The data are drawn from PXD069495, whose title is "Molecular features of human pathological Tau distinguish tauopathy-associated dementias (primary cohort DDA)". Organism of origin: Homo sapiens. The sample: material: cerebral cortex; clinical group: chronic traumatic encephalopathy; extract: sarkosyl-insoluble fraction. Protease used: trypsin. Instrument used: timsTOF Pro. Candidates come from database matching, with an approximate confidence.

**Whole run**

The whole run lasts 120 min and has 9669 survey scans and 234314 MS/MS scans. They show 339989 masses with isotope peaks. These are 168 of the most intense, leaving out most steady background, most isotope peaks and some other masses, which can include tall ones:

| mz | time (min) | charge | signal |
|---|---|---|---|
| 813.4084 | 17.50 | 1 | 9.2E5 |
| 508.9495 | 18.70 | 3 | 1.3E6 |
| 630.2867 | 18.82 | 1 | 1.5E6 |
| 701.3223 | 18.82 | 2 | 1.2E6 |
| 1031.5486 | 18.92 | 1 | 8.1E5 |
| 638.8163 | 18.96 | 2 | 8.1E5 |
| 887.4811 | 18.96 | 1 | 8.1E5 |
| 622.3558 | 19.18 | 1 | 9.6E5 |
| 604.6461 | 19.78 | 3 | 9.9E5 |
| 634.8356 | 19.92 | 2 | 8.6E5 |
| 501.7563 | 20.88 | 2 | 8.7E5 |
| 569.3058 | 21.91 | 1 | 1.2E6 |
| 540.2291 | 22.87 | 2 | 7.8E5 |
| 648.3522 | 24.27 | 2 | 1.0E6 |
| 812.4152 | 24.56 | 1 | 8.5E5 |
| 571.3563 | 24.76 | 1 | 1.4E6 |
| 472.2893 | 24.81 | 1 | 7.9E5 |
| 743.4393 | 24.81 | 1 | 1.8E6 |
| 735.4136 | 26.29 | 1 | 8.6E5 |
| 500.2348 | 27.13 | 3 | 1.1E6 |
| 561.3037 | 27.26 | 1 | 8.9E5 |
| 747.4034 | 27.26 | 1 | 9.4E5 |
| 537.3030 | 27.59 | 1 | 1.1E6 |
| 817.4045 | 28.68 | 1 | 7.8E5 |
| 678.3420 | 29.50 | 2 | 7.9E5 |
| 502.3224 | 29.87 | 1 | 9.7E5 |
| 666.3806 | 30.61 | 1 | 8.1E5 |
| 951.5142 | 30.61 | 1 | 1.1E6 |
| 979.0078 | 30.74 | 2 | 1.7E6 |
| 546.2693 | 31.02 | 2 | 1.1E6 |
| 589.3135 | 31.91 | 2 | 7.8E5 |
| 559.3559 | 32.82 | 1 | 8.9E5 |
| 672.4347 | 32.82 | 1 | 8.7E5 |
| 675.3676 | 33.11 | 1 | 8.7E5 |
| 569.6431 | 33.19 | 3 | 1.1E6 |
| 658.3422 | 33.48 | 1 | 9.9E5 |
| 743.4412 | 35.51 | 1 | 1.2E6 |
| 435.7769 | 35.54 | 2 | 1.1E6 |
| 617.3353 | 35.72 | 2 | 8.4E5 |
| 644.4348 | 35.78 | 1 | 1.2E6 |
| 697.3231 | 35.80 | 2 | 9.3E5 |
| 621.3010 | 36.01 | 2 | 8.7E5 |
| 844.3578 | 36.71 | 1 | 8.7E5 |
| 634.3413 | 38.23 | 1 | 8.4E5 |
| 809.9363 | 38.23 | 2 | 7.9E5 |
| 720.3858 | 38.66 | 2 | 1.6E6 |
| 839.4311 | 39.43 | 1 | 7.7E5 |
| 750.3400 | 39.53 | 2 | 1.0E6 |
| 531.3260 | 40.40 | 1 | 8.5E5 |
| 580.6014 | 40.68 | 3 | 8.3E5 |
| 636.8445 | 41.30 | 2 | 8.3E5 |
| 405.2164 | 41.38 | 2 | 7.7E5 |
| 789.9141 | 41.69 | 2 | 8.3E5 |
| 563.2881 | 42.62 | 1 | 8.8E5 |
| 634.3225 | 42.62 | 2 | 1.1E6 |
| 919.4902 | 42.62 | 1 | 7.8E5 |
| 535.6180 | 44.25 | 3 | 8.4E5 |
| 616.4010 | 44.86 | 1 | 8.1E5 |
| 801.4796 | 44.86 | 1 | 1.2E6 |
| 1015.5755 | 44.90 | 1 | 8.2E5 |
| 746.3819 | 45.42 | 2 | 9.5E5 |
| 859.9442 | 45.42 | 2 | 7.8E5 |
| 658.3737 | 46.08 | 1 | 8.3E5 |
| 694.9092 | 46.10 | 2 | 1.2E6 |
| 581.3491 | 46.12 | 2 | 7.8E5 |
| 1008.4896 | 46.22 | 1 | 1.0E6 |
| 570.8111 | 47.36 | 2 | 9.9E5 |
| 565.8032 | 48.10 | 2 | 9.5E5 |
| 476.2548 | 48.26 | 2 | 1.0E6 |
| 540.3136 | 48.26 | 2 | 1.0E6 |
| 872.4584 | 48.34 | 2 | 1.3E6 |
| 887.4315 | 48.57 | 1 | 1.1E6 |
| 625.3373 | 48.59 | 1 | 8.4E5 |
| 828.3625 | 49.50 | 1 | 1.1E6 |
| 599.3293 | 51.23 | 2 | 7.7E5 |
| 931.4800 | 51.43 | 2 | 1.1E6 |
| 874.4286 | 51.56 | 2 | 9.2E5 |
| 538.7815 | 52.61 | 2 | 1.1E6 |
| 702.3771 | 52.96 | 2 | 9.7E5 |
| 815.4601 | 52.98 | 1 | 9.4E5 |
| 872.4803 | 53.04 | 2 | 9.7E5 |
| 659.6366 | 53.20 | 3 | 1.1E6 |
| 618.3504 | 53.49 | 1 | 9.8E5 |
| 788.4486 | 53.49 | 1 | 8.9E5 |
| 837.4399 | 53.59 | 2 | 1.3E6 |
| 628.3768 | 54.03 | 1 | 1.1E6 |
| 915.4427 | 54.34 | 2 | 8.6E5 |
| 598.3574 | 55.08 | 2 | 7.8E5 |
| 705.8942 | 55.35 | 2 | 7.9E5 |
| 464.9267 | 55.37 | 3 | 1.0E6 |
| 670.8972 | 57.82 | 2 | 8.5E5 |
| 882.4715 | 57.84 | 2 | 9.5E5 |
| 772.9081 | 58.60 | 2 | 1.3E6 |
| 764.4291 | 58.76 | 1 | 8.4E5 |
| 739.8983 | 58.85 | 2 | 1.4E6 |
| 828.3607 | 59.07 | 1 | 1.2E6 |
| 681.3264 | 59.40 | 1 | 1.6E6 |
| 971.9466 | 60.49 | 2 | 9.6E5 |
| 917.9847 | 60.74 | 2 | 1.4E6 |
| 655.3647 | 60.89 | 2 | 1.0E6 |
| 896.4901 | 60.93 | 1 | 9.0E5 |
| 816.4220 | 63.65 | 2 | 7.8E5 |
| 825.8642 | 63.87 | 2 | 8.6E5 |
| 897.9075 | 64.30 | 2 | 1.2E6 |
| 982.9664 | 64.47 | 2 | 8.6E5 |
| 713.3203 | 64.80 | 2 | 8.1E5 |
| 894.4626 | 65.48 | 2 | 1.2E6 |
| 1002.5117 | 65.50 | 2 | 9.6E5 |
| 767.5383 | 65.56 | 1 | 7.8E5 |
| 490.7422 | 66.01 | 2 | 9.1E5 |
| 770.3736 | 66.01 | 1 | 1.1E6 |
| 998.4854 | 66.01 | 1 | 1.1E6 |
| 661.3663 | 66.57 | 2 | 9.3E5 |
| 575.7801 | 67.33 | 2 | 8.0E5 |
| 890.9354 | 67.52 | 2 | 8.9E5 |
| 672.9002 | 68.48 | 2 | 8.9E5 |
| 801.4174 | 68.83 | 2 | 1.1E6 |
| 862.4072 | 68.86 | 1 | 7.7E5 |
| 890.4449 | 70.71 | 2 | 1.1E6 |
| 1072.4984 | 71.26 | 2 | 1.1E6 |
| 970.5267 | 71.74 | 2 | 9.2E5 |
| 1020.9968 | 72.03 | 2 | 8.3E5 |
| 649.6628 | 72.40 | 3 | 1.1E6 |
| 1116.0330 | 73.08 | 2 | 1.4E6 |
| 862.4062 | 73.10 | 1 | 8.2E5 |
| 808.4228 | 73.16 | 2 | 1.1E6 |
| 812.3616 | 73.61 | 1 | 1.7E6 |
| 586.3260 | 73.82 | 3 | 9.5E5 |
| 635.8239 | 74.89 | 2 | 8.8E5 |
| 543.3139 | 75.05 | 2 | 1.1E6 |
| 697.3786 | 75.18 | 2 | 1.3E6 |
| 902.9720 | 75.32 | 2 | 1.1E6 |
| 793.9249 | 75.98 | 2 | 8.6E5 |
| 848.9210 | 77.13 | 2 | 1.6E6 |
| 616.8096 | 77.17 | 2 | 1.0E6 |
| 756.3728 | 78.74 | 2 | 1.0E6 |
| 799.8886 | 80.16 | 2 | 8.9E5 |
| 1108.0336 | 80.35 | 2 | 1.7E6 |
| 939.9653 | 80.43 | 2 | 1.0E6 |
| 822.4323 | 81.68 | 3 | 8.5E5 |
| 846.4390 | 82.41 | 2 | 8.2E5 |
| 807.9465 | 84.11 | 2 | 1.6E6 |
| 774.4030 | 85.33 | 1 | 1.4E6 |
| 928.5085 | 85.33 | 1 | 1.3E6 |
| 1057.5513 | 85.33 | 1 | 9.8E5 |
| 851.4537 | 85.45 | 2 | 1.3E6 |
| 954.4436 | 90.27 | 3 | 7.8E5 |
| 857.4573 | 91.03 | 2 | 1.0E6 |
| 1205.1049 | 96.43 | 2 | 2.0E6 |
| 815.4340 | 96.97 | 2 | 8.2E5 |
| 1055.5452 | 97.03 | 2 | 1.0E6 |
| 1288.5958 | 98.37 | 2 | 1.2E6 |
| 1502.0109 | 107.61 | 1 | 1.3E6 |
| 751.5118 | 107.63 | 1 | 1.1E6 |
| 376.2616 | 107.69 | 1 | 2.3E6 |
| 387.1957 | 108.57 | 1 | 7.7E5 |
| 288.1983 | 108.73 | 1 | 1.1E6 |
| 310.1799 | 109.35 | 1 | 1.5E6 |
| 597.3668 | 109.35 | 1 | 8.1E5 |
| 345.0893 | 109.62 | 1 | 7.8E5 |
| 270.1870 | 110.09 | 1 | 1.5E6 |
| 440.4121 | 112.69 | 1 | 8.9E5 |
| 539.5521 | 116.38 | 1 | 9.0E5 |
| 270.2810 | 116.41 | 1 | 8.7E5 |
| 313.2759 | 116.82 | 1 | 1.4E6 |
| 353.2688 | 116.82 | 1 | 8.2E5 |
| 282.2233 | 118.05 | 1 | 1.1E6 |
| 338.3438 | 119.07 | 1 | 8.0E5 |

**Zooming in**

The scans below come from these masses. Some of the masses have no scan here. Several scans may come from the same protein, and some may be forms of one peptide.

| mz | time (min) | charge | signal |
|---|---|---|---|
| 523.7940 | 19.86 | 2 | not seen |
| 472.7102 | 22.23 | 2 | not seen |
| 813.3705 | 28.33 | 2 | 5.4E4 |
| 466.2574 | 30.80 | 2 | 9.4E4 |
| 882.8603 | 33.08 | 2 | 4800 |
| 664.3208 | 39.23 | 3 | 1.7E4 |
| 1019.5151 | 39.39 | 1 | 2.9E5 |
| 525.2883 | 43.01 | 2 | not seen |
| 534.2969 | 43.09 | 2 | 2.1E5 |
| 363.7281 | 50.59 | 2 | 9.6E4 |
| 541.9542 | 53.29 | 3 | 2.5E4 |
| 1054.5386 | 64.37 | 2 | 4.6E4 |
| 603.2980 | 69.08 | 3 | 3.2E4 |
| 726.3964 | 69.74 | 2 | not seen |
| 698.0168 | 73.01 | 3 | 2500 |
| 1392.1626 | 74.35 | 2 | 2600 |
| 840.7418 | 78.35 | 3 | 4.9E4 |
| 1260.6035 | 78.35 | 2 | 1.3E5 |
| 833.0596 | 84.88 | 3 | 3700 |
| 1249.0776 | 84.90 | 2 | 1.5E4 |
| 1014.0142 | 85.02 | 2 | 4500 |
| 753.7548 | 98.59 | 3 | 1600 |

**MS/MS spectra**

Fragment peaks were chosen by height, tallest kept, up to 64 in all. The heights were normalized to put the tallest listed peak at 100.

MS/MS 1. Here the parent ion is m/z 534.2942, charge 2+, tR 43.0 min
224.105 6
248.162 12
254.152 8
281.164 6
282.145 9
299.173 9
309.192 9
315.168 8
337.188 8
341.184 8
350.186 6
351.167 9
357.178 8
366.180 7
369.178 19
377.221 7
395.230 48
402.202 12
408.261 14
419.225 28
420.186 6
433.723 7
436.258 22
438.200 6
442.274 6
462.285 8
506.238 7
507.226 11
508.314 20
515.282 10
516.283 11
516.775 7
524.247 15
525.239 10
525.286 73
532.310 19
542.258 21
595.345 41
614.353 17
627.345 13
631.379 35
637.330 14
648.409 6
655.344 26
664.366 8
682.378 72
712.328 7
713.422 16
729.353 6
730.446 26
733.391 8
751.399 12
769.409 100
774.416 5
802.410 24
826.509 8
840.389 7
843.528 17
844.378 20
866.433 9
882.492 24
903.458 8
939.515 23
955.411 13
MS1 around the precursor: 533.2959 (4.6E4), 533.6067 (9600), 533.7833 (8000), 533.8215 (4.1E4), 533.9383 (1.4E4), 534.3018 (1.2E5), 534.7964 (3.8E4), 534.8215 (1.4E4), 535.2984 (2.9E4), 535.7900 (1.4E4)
Best match: QGLSSSIFTK
Probability: 0.99
Runners-up: nothing close
Peaks accounted for: {"248.16": "y2", "281.16": "b3-H2O", "282.15": "b3-NH3", "299.17": "b3", "369.18": "b4-NH3", "377.22": "y3-H2O", "395.23": "y3", "508.31": "y4", "525.29": "precursor-H2O^2", "542.26": "b6-H2O", "595.35": "y5", "655.34": "b7-H2O", "664.37": "y6-H2O", "682.38": "y6", "751.40": "y7-H2O", "769.41": "y7", "802.41": "b8-H2O", "882.49": "y8", "903.46": "b9-H2O", "939.52": "y9"}

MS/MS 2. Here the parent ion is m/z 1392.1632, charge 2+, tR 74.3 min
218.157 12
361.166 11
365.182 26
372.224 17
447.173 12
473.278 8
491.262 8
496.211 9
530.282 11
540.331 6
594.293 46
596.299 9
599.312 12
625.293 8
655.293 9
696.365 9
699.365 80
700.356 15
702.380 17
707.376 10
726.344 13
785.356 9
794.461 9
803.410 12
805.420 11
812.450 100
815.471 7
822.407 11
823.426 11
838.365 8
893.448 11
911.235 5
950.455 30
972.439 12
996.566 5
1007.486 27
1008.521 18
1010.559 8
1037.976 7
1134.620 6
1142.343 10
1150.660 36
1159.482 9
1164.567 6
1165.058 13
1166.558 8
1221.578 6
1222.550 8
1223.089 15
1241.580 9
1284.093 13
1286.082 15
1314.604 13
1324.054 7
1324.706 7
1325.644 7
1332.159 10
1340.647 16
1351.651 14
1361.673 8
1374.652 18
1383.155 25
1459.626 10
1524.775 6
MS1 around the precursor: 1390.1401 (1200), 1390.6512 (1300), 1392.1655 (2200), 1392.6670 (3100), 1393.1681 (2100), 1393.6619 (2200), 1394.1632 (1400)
Best match: VLEDNKLPGAIC[Propionamide]SLTC[Trioxidation]GGADIGTAM[Oxidation]AK
Probability: 0.85
Runners-up: nothing close
Peaks accounted for: {"365.18": "y3", "372.22": "y4-CH4SO", "594.29": "y6", "699.37": "b6", "707.38": "y7", "812.45": "b7", "822.41": "y8", "893.45": "y9", "950.46": "y10", "1007.49": "y11", "1150.66": "b11", "1221.58": "y24^2", "1286.08": "y25^2", "1324.71": "b12", "1383.16": "precursor-H2O^2", "1459.63": "y15"}

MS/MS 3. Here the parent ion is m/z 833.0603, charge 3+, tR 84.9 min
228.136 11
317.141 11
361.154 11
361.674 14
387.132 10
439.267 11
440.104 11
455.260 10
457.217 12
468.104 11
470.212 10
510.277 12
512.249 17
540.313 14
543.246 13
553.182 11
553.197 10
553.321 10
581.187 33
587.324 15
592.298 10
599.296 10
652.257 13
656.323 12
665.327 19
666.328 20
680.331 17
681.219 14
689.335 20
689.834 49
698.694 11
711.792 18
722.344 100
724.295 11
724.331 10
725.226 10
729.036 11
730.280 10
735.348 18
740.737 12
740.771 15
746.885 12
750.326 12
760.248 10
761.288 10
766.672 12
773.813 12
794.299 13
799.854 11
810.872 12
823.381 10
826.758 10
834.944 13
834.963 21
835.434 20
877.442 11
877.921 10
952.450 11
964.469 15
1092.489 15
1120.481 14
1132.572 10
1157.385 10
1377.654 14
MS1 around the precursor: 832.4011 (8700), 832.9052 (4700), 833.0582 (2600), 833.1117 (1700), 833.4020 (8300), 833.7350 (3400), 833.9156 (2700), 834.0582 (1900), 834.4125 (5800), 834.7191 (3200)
Best match: GSDC[Trioxidation]GIVNVNIPTSGAEIGGAFGGEK
Probability: 0.35
Runners-up: nothing close
Peaks accounted for: {"228.14": "int(IGG)", "361.67": "y8^2", "440.10": "a5", "468.10": "b5", "581.19": "b6", "665.33": "y7", "680.33": "y15-H2O^2", "689.34": "y15^2", "722.34": "y8", "794.30": "b8", "835.43": "y9", "964.47": "y10", "1120.48": "b11", "1377.65": "y15"}

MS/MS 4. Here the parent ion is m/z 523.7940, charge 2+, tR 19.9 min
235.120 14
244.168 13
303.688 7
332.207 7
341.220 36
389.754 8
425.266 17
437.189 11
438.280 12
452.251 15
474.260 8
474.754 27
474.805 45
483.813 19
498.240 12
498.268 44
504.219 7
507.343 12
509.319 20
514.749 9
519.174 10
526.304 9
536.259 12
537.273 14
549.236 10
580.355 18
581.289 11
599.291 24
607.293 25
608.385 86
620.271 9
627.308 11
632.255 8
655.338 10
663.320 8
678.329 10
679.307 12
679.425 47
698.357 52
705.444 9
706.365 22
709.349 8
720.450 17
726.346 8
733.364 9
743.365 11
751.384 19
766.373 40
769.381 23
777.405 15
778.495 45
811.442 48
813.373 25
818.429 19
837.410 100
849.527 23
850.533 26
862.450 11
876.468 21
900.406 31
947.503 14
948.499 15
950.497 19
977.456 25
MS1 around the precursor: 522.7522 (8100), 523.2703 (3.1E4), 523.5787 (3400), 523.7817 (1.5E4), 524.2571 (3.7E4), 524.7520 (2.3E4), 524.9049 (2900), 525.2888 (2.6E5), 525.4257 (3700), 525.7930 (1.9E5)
Best match: no peptide assigned

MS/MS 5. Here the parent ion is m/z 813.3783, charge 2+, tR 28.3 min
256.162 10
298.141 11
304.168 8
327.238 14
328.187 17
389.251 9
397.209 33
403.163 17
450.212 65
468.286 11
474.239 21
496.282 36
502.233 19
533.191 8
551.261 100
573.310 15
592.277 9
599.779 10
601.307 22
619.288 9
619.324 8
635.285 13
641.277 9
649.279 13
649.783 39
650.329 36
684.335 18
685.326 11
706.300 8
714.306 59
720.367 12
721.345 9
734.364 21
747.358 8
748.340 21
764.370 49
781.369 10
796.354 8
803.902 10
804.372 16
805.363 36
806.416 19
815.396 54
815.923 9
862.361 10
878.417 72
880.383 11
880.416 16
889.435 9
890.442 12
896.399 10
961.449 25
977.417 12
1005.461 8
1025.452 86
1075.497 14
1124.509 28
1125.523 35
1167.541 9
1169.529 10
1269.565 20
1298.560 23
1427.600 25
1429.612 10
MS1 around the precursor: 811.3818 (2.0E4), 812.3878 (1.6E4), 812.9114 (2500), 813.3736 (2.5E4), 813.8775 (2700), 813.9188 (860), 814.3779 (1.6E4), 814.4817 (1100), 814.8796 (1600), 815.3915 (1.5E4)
Best match: unidentified

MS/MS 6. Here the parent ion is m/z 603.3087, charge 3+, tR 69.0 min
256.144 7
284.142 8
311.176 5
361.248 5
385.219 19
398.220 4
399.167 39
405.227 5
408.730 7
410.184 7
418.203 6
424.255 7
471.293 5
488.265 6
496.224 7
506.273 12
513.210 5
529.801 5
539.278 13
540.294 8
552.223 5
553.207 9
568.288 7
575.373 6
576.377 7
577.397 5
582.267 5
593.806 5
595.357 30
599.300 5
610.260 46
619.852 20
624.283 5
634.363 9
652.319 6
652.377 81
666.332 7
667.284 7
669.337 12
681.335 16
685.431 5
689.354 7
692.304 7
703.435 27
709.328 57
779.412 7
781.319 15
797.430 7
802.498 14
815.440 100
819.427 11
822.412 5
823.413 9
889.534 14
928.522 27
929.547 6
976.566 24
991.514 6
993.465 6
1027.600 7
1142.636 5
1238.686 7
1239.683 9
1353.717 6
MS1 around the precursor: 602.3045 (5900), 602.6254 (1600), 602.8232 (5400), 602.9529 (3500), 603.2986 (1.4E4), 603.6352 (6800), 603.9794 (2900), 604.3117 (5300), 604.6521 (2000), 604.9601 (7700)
Best match: GNPWDPNVLYGPLHTK
Probability: 0.99
Runners-up: nothing close
Peaks accounted for: {"256.14": "int(PW-CO)", "284.14": "int(PW)", "385.22": "y3", "399.17": "int(PWD)", "405.23": "int(GPLH)", "424.26": "int(PNVL)", "513.21": "int(NPWD)", "552.22": "b5-H2O", "553.21": "b5-NH3", "595.36": "y5", "610.26": "int(PWDPN)", "619.85": "y11^2", "634.36": "y6-H2O", "652.38": "y6", "667.28": "b6", "709.33": "int(PWDPNV)", "781.32": "b7", "797.43": "y7-H2O", "815.44": "y7", "822.41": "b15-H2O^2", "928.52": "y8", "993.47": "b9", "1027.60": "y9", "1238.69": "y11", "1239.68": "y11 iso1", "1353.72": "y12"}

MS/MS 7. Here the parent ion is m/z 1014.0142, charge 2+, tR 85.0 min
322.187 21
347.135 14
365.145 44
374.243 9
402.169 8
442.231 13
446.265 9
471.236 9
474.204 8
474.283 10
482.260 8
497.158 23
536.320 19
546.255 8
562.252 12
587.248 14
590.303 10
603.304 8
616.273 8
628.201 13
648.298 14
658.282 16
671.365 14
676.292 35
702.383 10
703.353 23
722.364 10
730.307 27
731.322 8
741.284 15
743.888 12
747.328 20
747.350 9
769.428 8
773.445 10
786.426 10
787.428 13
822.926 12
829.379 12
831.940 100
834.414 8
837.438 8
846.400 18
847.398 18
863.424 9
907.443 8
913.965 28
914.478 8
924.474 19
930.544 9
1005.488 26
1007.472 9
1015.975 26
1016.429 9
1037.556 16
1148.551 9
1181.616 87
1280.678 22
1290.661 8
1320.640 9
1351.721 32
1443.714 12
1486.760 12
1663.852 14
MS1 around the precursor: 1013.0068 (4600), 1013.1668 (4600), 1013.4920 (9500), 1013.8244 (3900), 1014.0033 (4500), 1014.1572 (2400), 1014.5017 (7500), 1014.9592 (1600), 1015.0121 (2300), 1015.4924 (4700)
Best match: NSYPDVAVGSLSDSVTIFR
Probability: 0.99
Runners-up: nothing close
Peaks accounted for: {"322.19": "y2", "347.14": "b3-H2O", "365.15": "b3", "482.26": "int(PDVAV)", "536.32": "y4", "648.30": "a6", "658.28": "b6-H2O", "676.29": "b6", "730.31": "b7-NH3", "747.33": "b7", "822.93": "y16-H2O^2", "829.38": "b8-NH3", "831.94": "y16^2", "837.44": "y7", "846.40": "b8", "847.40": "b8 iso1", "907.44": "y8-NH3", "924.47": "y8", "1005.49": "precursor-NH3^2", "1037.56": "y9", "1181.62": "y11", "1280.68": "y12", "1351.72": "y13"}

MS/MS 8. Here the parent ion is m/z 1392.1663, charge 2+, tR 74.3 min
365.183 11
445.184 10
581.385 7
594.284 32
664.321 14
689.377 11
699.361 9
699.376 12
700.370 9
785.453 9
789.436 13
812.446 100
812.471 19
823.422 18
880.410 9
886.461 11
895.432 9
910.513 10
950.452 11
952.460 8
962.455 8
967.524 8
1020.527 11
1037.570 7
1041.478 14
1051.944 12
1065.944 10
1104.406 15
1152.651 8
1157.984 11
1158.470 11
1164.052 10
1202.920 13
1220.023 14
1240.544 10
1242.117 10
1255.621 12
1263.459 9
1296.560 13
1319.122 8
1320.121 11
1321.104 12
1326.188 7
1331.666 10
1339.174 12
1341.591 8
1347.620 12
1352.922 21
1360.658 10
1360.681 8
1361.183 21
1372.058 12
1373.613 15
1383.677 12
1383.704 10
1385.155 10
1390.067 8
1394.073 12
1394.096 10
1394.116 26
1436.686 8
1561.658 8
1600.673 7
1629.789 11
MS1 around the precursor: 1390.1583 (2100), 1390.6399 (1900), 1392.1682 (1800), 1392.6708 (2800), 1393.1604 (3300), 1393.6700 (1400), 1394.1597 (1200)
Best match: VLEDNKLPGAIC[Propionamide]SLTC[Trioxidation]GGADIGTAM[Oxidation]AK
Probability: 0.40
Runners-up: nothing close
Peaks accounted for: {"365.18": "y3", "594.28": "y6", "699.36": "b6", "812.45": "b7", "880.41": "b16-NH3^2", "886.46": "y10-CH4SO", "950.45": "y10", "1020.53": "b10-NH3", "1037.57": "b10", "1158.47": "y12", "1164.05": "y23^2", "1319.12": "b26^2"}

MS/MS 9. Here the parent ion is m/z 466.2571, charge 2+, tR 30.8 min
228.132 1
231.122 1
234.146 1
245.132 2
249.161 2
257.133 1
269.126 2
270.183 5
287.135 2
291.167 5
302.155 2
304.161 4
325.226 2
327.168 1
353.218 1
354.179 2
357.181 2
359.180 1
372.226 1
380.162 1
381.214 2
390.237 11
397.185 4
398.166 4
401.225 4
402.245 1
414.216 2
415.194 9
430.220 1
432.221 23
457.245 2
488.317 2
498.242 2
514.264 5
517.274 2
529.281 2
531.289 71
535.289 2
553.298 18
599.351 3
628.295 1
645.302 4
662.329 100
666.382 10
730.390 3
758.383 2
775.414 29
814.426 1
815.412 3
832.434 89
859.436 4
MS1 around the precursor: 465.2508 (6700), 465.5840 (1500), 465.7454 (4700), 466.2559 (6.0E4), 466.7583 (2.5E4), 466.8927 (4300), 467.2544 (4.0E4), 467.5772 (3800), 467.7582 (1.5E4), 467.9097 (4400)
Best match: VGLMVQER
Probability: 0.99
Runners-up: nothing close
Peaks accounted for: {"228.13": "int(VQ)", "245.13": "int(LM)", "270.18": "b3", "287.14": "y2-NH3", "302.16": "int(GLM)", "304.16": "y2", "401.23": "b4", "415.19": "y3-NH3", "432.22": "y3", "457.25": "precursor-H2O^2", "514.26": "y4-NH3", "531.29": "y4", "645.30": "y5-NH3", "662.33": "y5", "758.38": "y6-NH3", "775.41": "y6", "814.43": "y7-H2O", "815.41": "y7-NH3", "832.43": "y7"}

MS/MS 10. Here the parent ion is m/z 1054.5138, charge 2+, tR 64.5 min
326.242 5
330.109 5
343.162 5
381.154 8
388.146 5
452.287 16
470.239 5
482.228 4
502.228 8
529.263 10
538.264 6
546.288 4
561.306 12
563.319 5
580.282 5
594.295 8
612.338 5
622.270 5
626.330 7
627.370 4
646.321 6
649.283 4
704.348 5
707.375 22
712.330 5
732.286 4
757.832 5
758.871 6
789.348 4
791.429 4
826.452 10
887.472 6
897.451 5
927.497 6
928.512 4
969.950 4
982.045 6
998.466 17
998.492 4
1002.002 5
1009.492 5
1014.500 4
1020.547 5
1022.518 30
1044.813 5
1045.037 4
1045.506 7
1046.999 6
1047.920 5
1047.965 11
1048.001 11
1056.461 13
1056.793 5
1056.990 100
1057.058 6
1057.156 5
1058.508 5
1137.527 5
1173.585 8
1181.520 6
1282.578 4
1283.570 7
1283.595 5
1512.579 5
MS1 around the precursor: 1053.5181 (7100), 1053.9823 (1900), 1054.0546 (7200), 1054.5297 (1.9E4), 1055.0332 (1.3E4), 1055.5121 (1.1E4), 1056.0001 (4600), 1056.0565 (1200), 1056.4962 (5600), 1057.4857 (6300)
Best match: LPGAIC[Propionamide]SLTC[Propionamide]GGADIGTAM[Oxidation]AK
Probability: 0.90
Runners-up: nothing close
Peaks accounted for: {"452.29": "b5", "594.30": "y6", "626.33": "b6", "707.38": "y7", "826.45": "b8", "927.50": "b9", "1022.52": "precursor-CH4SO^2", "1045.51": "precursor-H2O^2", "1181.52": "y12", "1282.58": "y13"}

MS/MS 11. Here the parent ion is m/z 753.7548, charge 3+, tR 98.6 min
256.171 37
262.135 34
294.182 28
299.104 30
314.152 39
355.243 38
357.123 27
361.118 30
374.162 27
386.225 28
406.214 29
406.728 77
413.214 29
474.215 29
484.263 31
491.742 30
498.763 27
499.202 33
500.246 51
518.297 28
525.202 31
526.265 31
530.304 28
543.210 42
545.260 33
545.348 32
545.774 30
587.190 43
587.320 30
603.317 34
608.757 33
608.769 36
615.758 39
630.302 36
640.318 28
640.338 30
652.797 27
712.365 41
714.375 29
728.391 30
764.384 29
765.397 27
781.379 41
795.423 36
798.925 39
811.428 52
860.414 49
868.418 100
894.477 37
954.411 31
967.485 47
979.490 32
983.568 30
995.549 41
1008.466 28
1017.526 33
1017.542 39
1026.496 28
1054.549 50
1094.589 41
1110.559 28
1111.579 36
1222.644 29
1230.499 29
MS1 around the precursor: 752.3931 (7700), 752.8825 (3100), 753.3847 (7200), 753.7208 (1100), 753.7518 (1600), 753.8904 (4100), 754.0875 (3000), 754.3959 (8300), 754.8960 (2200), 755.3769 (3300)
Best match: IIPAVASTNAVIAAVC[Propionamide]ATEVFK
Probability: 0.60
Runners-up: nothing close
Peaks accounted for: {"294.18": "y2", "603.32": "y11-NH3^2", "795.42": "y15-H2O^2", "868.42": "y7", "967.49": "y8", "1222.64": "y11"}

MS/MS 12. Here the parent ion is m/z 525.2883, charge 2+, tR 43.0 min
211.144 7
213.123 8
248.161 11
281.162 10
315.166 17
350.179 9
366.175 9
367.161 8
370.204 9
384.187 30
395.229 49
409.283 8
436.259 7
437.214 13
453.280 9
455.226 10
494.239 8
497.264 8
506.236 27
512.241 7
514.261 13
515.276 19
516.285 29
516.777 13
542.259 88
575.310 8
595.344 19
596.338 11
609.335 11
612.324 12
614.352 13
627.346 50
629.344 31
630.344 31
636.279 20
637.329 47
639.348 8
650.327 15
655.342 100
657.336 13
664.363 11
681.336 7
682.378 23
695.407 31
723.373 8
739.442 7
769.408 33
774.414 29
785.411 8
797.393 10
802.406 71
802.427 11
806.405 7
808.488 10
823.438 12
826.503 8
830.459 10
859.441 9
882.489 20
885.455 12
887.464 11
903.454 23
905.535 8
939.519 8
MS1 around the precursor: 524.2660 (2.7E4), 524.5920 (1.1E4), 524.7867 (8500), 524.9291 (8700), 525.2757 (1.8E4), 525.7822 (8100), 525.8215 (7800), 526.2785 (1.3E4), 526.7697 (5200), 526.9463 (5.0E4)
Best match: unidentified

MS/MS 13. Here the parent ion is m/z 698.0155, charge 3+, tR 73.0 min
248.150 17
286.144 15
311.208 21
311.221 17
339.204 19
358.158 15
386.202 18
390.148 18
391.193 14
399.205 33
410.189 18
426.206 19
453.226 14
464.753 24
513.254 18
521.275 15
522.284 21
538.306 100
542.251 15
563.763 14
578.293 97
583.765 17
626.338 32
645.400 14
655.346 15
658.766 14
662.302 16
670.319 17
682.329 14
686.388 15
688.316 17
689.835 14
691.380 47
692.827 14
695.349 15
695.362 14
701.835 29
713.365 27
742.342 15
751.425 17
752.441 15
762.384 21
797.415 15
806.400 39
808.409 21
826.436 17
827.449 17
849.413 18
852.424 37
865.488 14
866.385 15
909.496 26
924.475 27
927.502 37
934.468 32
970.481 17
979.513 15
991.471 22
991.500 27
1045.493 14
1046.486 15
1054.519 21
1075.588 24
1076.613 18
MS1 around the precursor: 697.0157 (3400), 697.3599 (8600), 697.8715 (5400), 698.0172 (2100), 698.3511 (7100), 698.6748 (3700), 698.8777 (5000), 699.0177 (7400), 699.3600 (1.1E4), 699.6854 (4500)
Relative to scan 10, the neutral mass is about 15.99 Da lighter. The peaks in common include scan 10's b6, b8 and b9. Moved by the same mass: that scan's y6 to 578.29, y7 to 691.38.
Best match: LPGAIC[Propionamide]SLTC[Propionamide]GGADIGTAMAK
Probability: 0.99
Runners-up: nothing close
Peaks accounted for: {"311.21": "a4", "339.20": "b4", "521.28": "y5", "578.29": "y6", "626.34": "b6", "691.38": "y7", "695.35": "b7-H2O", "713.37": "b7", "806.40": "y8", "826.44": "b8", "909.50": "b9-H2O", "927.50": "b9", "934.47": "y10", "991.50": "y11"}

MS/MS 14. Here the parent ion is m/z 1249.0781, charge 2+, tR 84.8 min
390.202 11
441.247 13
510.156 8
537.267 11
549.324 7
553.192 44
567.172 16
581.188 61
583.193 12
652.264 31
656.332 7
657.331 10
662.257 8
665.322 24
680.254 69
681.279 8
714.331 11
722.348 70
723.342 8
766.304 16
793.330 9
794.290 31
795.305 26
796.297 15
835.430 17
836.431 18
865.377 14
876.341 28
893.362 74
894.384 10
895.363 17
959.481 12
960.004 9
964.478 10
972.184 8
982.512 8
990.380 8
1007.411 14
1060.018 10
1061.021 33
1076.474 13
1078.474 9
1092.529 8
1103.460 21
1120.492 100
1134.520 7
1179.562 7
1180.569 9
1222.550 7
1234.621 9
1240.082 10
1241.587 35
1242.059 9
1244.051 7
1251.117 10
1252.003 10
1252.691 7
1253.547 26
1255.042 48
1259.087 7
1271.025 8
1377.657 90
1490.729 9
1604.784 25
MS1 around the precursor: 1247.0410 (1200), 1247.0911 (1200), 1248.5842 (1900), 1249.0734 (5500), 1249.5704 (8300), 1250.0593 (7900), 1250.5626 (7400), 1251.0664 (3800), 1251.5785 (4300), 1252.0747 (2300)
Best match: GSDC[Trioxidation]GIVNVNIPTSGAEIGGAFGGEK
Probability: 0.80
Runners-up: nothing close
Peaks accounted for: {"390.20": "y4", "441.25": "int(NVNI)", "537.27": "y5", "553.19": "a6", "581.19": "b6", "652.26": "a7", "665.32": "y7", "680.25": "b7", "722.35": "y8", "766.30": "a8", "794.29": "b8", "835.43": "y9", "836.43": "y9 iso1", "876.34": "b9-NH3", "893.36": "b9", "964.48": "y10", "990.38": "b10-NH3", "1007.41": "b10", "1092.53": "y12", "1103.46": "b11-NH3", "1120.49": "b11", "1179.56": "y13", "1180.57": "y13 iso1", "1240.08": "precursor-H2O^2", "1377.66": "y15", "1490.73": "y16", "1604.78": "y17"}

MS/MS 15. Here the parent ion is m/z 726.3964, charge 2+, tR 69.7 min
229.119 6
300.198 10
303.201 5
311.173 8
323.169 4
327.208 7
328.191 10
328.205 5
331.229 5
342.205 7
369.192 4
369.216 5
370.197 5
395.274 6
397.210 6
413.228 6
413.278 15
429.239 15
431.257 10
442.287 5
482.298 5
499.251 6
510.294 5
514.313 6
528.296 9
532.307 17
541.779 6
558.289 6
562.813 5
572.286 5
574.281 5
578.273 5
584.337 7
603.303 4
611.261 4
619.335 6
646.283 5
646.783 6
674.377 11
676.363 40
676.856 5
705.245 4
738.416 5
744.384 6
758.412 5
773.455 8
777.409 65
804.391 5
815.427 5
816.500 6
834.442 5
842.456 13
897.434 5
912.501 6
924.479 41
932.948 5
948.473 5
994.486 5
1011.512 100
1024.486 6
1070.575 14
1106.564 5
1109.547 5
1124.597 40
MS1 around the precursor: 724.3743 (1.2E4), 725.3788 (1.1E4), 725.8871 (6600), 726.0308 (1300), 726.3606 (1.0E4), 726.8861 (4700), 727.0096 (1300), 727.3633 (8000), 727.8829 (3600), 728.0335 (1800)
Best match: VN[Deamidated]LLSFTGSTQVGK
Probability: 0.95
Runners-up: nothing close
Peaks accounted for: {"229.12": "int(N[Deamidated]L)", "300.20": "a3", "303.20": "y3", "328.19": "b3", "431.26": "y4", "510.29": "b5-H2O", "528.30": "b5", "532.31": "y5", "619.34": "y6", "676.36": "y7", "676.86": "y13^2", "758.41": "b7-H2O", "777.41": "y8", "815.43": "b8-H2O", "924.48": "y9", "994.49": "y10-NH3", "1011.51": "y10", "1106.56": "y11-H2O", "1124.60": "y11"}

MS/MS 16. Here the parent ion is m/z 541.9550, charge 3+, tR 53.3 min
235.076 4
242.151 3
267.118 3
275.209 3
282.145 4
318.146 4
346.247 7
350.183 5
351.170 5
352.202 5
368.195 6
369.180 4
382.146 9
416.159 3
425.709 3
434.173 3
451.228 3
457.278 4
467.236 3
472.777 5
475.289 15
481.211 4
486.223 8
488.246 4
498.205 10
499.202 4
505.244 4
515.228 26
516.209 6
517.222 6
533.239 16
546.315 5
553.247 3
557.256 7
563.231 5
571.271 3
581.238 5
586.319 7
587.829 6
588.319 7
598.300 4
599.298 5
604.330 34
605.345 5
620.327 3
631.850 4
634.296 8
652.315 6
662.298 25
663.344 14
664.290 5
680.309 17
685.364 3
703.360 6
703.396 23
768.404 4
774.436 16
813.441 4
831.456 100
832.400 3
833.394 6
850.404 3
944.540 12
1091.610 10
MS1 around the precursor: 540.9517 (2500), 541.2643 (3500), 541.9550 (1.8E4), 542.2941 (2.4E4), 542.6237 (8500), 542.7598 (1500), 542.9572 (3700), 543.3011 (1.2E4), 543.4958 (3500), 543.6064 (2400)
Best match: QAVSM[Oxidation]FLGAVEEAKK
Probability: 0.99
Runners-up: nothing close
Peaks accounted for: {"235.08": "int(SM[Oxidation])", "242.15": "int(LGA)", "275.21": "y2", "282.15": "b3-NH3", "346.25": "y3", "352.20": "y6^2", "368.20": "b4-H2O", "369.18": "b4-NH3", "382.15": "int(SM[Oxidation]F)", "457.28": "y4-H2O", "472.78": "y9^2", "475.29": "y4", "481.21": "int(VSM[Oxidation]F)", "505.24": "a5", "515.23": "b5-H2O", "516.21": "b5-NH3", "533.24": "b5", "546.32": "y10^2", "586.32": "y5-H2O", "604.33": "y5", "652.32": "a6", "662.30": "b6-H2O", "663.34": "y12^2", "680.31": "b6", "703.40": "y6", "774.44": "y7", "813.44": "y8-H2O", "831.46": "y8", "832.40": "b8-H2O", "833.39": "b8-NH3", "850.40": "b8", "944.54": "y9", "1091.61": "y10"}

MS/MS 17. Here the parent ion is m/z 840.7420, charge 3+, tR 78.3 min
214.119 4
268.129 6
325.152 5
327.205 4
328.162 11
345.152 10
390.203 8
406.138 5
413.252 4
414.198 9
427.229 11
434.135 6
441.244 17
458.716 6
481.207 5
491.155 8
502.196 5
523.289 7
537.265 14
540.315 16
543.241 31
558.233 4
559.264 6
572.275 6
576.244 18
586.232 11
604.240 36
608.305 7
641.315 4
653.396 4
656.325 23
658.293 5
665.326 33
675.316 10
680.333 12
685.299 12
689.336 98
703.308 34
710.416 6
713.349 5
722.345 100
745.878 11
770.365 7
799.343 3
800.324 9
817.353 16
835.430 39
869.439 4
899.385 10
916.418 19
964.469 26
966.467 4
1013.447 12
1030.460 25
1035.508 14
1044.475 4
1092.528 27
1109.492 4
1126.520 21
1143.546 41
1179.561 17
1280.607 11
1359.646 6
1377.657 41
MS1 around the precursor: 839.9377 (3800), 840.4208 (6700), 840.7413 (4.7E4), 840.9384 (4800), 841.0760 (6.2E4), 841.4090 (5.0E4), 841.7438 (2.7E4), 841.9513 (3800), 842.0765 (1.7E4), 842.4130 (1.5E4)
Best match: GSDC[Propionamide]GIVNVNIPTSGAEIGGAFGGEK
Probability: 0.99
Runners-up: nothing close
Peaks accounted for: {"214.12": "int(VN)", "328.16": "int(NVN)", "390.20": "y4", "406.14": "a4", "414.20": "int(PTSGA)", "427.23": "int(VNVN)", "434.14": "b4", "441.24": "int(NVNI)", "491.16": "b5", "537.27": "y5", "543.24": "int(PTSGAE)", "576.24": "a6", "586.23": "b6-H2O", "604.24": "b6", "608.31": "y6", "665.33": "y7", "675.32": "a7", "680.33": "y15-H2O^2", "685.30": "b7-H2O", "689.34": "y15^2", "703.31": "b7", "722.35": "y8", "745.88": "y16^2", "799.34": "b8-H2O", "800.32": "b8-NH3", "817.35": "b8", "835.43": "y9", "899.39": "b9-NH3", "916.42": "b9", "964.47": "y10", "1030.46": "b10", "1035.51": "y11", "1092.53": "y12", "1126.52": "b11-NH3", "1143.55": "b11", "1179.56": "y13", "1280.61": "y14", "1359.65": "y15-H2O", "1377.66": "y15"}

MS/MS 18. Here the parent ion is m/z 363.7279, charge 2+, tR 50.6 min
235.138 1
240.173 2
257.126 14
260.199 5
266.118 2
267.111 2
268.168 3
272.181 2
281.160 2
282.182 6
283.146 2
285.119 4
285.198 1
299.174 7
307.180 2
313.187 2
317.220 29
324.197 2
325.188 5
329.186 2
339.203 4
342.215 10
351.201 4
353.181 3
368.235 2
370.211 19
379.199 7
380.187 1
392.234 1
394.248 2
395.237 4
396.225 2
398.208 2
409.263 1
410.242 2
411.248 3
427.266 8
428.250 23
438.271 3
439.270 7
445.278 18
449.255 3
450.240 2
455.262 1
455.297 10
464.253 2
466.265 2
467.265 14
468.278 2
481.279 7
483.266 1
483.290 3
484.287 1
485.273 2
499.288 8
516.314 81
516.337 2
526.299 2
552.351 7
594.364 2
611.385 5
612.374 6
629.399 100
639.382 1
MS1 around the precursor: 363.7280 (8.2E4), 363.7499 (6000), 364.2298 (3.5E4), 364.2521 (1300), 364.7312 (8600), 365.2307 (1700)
Best match: PLAQGIK
Probability: 0.99
Runners-up: nothing close
Peaks accounted for: {"257.13": "int(AQG)", "260.20": "y2", "282.18": "b3", "299.17": "int(QGI)", "313.19": "int(LAQ)", "317.22": "y3", "370.21": "int(LAQG)", "392.23": "b4-H2O", "410.24": "b4", "427.27": "y4-H2O", "428.25": "y4-NH3", "439.27": "a5", "445.28": "y4", "449.26": "b5-H2O", "450.24": "b5-NH3", "467.27": "b5", "499.29": "y5-NH3", "516.31": "y5", "612.37": "y6-NH3", "629.40": "y6"}

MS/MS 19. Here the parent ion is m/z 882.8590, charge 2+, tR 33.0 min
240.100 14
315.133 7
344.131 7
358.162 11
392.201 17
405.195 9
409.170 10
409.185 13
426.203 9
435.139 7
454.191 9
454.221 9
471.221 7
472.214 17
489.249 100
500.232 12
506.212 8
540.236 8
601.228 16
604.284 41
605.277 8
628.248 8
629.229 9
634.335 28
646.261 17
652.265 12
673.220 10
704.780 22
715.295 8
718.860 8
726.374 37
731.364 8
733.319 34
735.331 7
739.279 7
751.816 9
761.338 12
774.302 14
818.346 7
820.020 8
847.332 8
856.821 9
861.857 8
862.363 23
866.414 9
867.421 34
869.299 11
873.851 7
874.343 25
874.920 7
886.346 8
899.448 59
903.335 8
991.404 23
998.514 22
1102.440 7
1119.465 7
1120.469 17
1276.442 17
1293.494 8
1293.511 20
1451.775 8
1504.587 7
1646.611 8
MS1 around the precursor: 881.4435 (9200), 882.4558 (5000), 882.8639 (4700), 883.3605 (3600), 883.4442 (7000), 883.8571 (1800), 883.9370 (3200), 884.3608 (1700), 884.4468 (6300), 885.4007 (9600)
Best match: EDLNC[Propionamide]QEEEDPMNK
Probability: 0.99
Runners-up: nothing close
Peaks accounted for: {"358.16": "b3", "392.20": "y3", "454.19": "b4-H2O", "472.21": "y4-NH3", "489.25": "y4", "604.28": "y5", "628.25": "b5-H2O", "629.23": "b5-NH3", "646.26": "b5", "715.30": "y6-H2O", "733.32": "y6", "751.82": "y12-H2O^2", "774.30": "b6", "818.35": "y13^2", "862.36": "y7", "873.85": "precursor-H2O^2", "874.34": "precursor-NH3^2", "903.34": "b7", "991.40": "y8", "1102.44": "y9-NH3", "1119.47": "y9", "1276.44": "b10", "1293.51": "y10"}

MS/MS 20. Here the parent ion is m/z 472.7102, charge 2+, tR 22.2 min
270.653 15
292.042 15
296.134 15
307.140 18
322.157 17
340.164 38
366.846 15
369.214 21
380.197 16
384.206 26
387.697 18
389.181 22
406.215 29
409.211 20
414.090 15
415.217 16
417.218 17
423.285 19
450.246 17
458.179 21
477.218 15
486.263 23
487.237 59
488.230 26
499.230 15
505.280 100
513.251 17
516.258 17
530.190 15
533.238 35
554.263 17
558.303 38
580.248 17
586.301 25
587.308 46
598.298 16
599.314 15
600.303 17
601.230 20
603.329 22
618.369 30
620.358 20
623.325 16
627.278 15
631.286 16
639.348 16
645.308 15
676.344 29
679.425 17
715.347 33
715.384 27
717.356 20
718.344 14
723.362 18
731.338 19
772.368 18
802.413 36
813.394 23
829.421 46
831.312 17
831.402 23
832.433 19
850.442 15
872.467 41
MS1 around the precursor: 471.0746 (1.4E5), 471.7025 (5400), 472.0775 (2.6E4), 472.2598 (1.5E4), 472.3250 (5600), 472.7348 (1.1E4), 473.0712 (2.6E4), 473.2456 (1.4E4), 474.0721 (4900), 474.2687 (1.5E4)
Best match: not identified

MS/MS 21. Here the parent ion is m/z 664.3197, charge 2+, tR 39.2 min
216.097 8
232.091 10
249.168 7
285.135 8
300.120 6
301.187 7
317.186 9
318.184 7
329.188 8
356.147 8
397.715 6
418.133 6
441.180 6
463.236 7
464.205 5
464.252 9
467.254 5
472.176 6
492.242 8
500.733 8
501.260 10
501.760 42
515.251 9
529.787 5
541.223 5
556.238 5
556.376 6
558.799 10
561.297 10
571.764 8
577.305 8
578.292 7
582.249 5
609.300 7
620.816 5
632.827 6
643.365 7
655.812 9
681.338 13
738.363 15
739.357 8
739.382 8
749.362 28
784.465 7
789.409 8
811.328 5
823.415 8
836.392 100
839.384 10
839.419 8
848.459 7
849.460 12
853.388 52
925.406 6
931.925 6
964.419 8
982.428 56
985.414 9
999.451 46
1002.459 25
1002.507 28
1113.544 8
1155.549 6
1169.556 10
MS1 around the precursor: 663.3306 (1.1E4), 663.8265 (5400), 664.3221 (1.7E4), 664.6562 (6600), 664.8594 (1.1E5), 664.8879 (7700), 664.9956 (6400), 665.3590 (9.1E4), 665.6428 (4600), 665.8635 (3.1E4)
Best match: TGGLYSC[Propionamide]DITAR
Probability: 0.90
Runners-up: nothing close
Peaks accounted for: {"216.10": "b3", "464.25": "a5", "492.24": "b5", "655.81": "precursor-NH3^2", "749.36": "y6", "836.39": "y7", "982.43": "y8-NH3", "999.45": "y8", "1169.56": "y10"}

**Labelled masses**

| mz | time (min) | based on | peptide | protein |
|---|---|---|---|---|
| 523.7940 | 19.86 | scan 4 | unknown | - |
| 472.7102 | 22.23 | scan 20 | unknown | - |
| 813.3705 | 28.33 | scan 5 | unknown | - |
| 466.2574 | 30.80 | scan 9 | VGLMVQER | ALDH7A1 |
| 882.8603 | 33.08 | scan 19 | EDLNC[Propionamide]QEEEDPMNK | EIF3G |
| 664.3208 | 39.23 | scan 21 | TGGLYSC[Propionamide]DITAR | ITGA6 |
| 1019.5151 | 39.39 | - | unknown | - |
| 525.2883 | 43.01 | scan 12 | unknown | - |
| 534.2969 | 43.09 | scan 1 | QGLSSSIFTK | ALDH7A1 |
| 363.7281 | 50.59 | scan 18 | PLAQGIK | ALDH7A1 |
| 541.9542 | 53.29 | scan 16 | QAVSM[Oxidation]FLGAVEEAKK | ALDH7A1 |
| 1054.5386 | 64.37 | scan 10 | LPGAIC[Propionamide]SLTC[Propionamide]GGADIGTAM[Oxidation]AK | ALDH7A1 |
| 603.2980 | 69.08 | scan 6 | GNPWDPNVLYGPLHTK | ALDH7A1 |
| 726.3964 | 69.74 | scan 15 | VN[Deamidated]LLSFTGSTQVGK | ALDH7A1 |
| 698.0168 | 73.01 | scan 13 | LPGAIC[Propionamide]SLTC[Propionamide]GGADIGTAMAK | ALDH7A1 |
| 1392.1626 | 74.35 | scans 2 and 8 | VLEDNKLPGAIC[Propionamide]SLTC[Trioxidation]GGADIGTAM[Oxidation]AK | ALDH7A1 |
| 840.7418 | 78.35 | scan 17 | GSDC[Propionamide]GIVNVNIPTSGAEIGGAFGGEK | ALDH7A1 |
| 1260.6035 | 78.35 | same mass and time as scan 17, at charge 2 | GSDC[Propionamide]GIVNVNIPTSGAEIGGAFGGEK | ALDH7A1 |
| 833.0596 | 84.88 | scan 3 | GSDC[Trioxidation]GIVNVNIPTSGAEIGGAFGGEK (only a guess) | ALDH7A1, if the peptide is right |
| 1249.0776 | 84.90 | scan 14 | GSDC[Trioxidation]GIVNVNIPTSGAEIGGAFGGEK (uncertain) | ALDH7A1, if the peptide is right |
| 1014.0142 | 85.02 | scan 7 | NSYPDVAVGSLSDSVTIFR | ITGA6 |
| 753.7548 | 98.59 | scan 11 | IIPAVASTNAVIAAVC[Propionamide]ATEVFK (uncertain) | UBA3, if the peptide is right |

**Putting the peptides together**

- Scans 1, 2, 6, 9, 10, 13, 15, 16, 17 and 18: 9 peptides of Alpha-aminoadipic semialdehyde dehydrogenase (ALDH7A1, P49419). These scans cover residues 237-263, 267-280, 282-289, 360-390, 453-462, 475-500 and 531-537 of its 539 residues. Scans 3, 8 and 14 may belong here too.
- Scans 7 and 21: 2 peptides of Integrin alpha-6 (ITGA6, P23229). These scans cover residues 80-91 and 484-502 of its 1130 residues.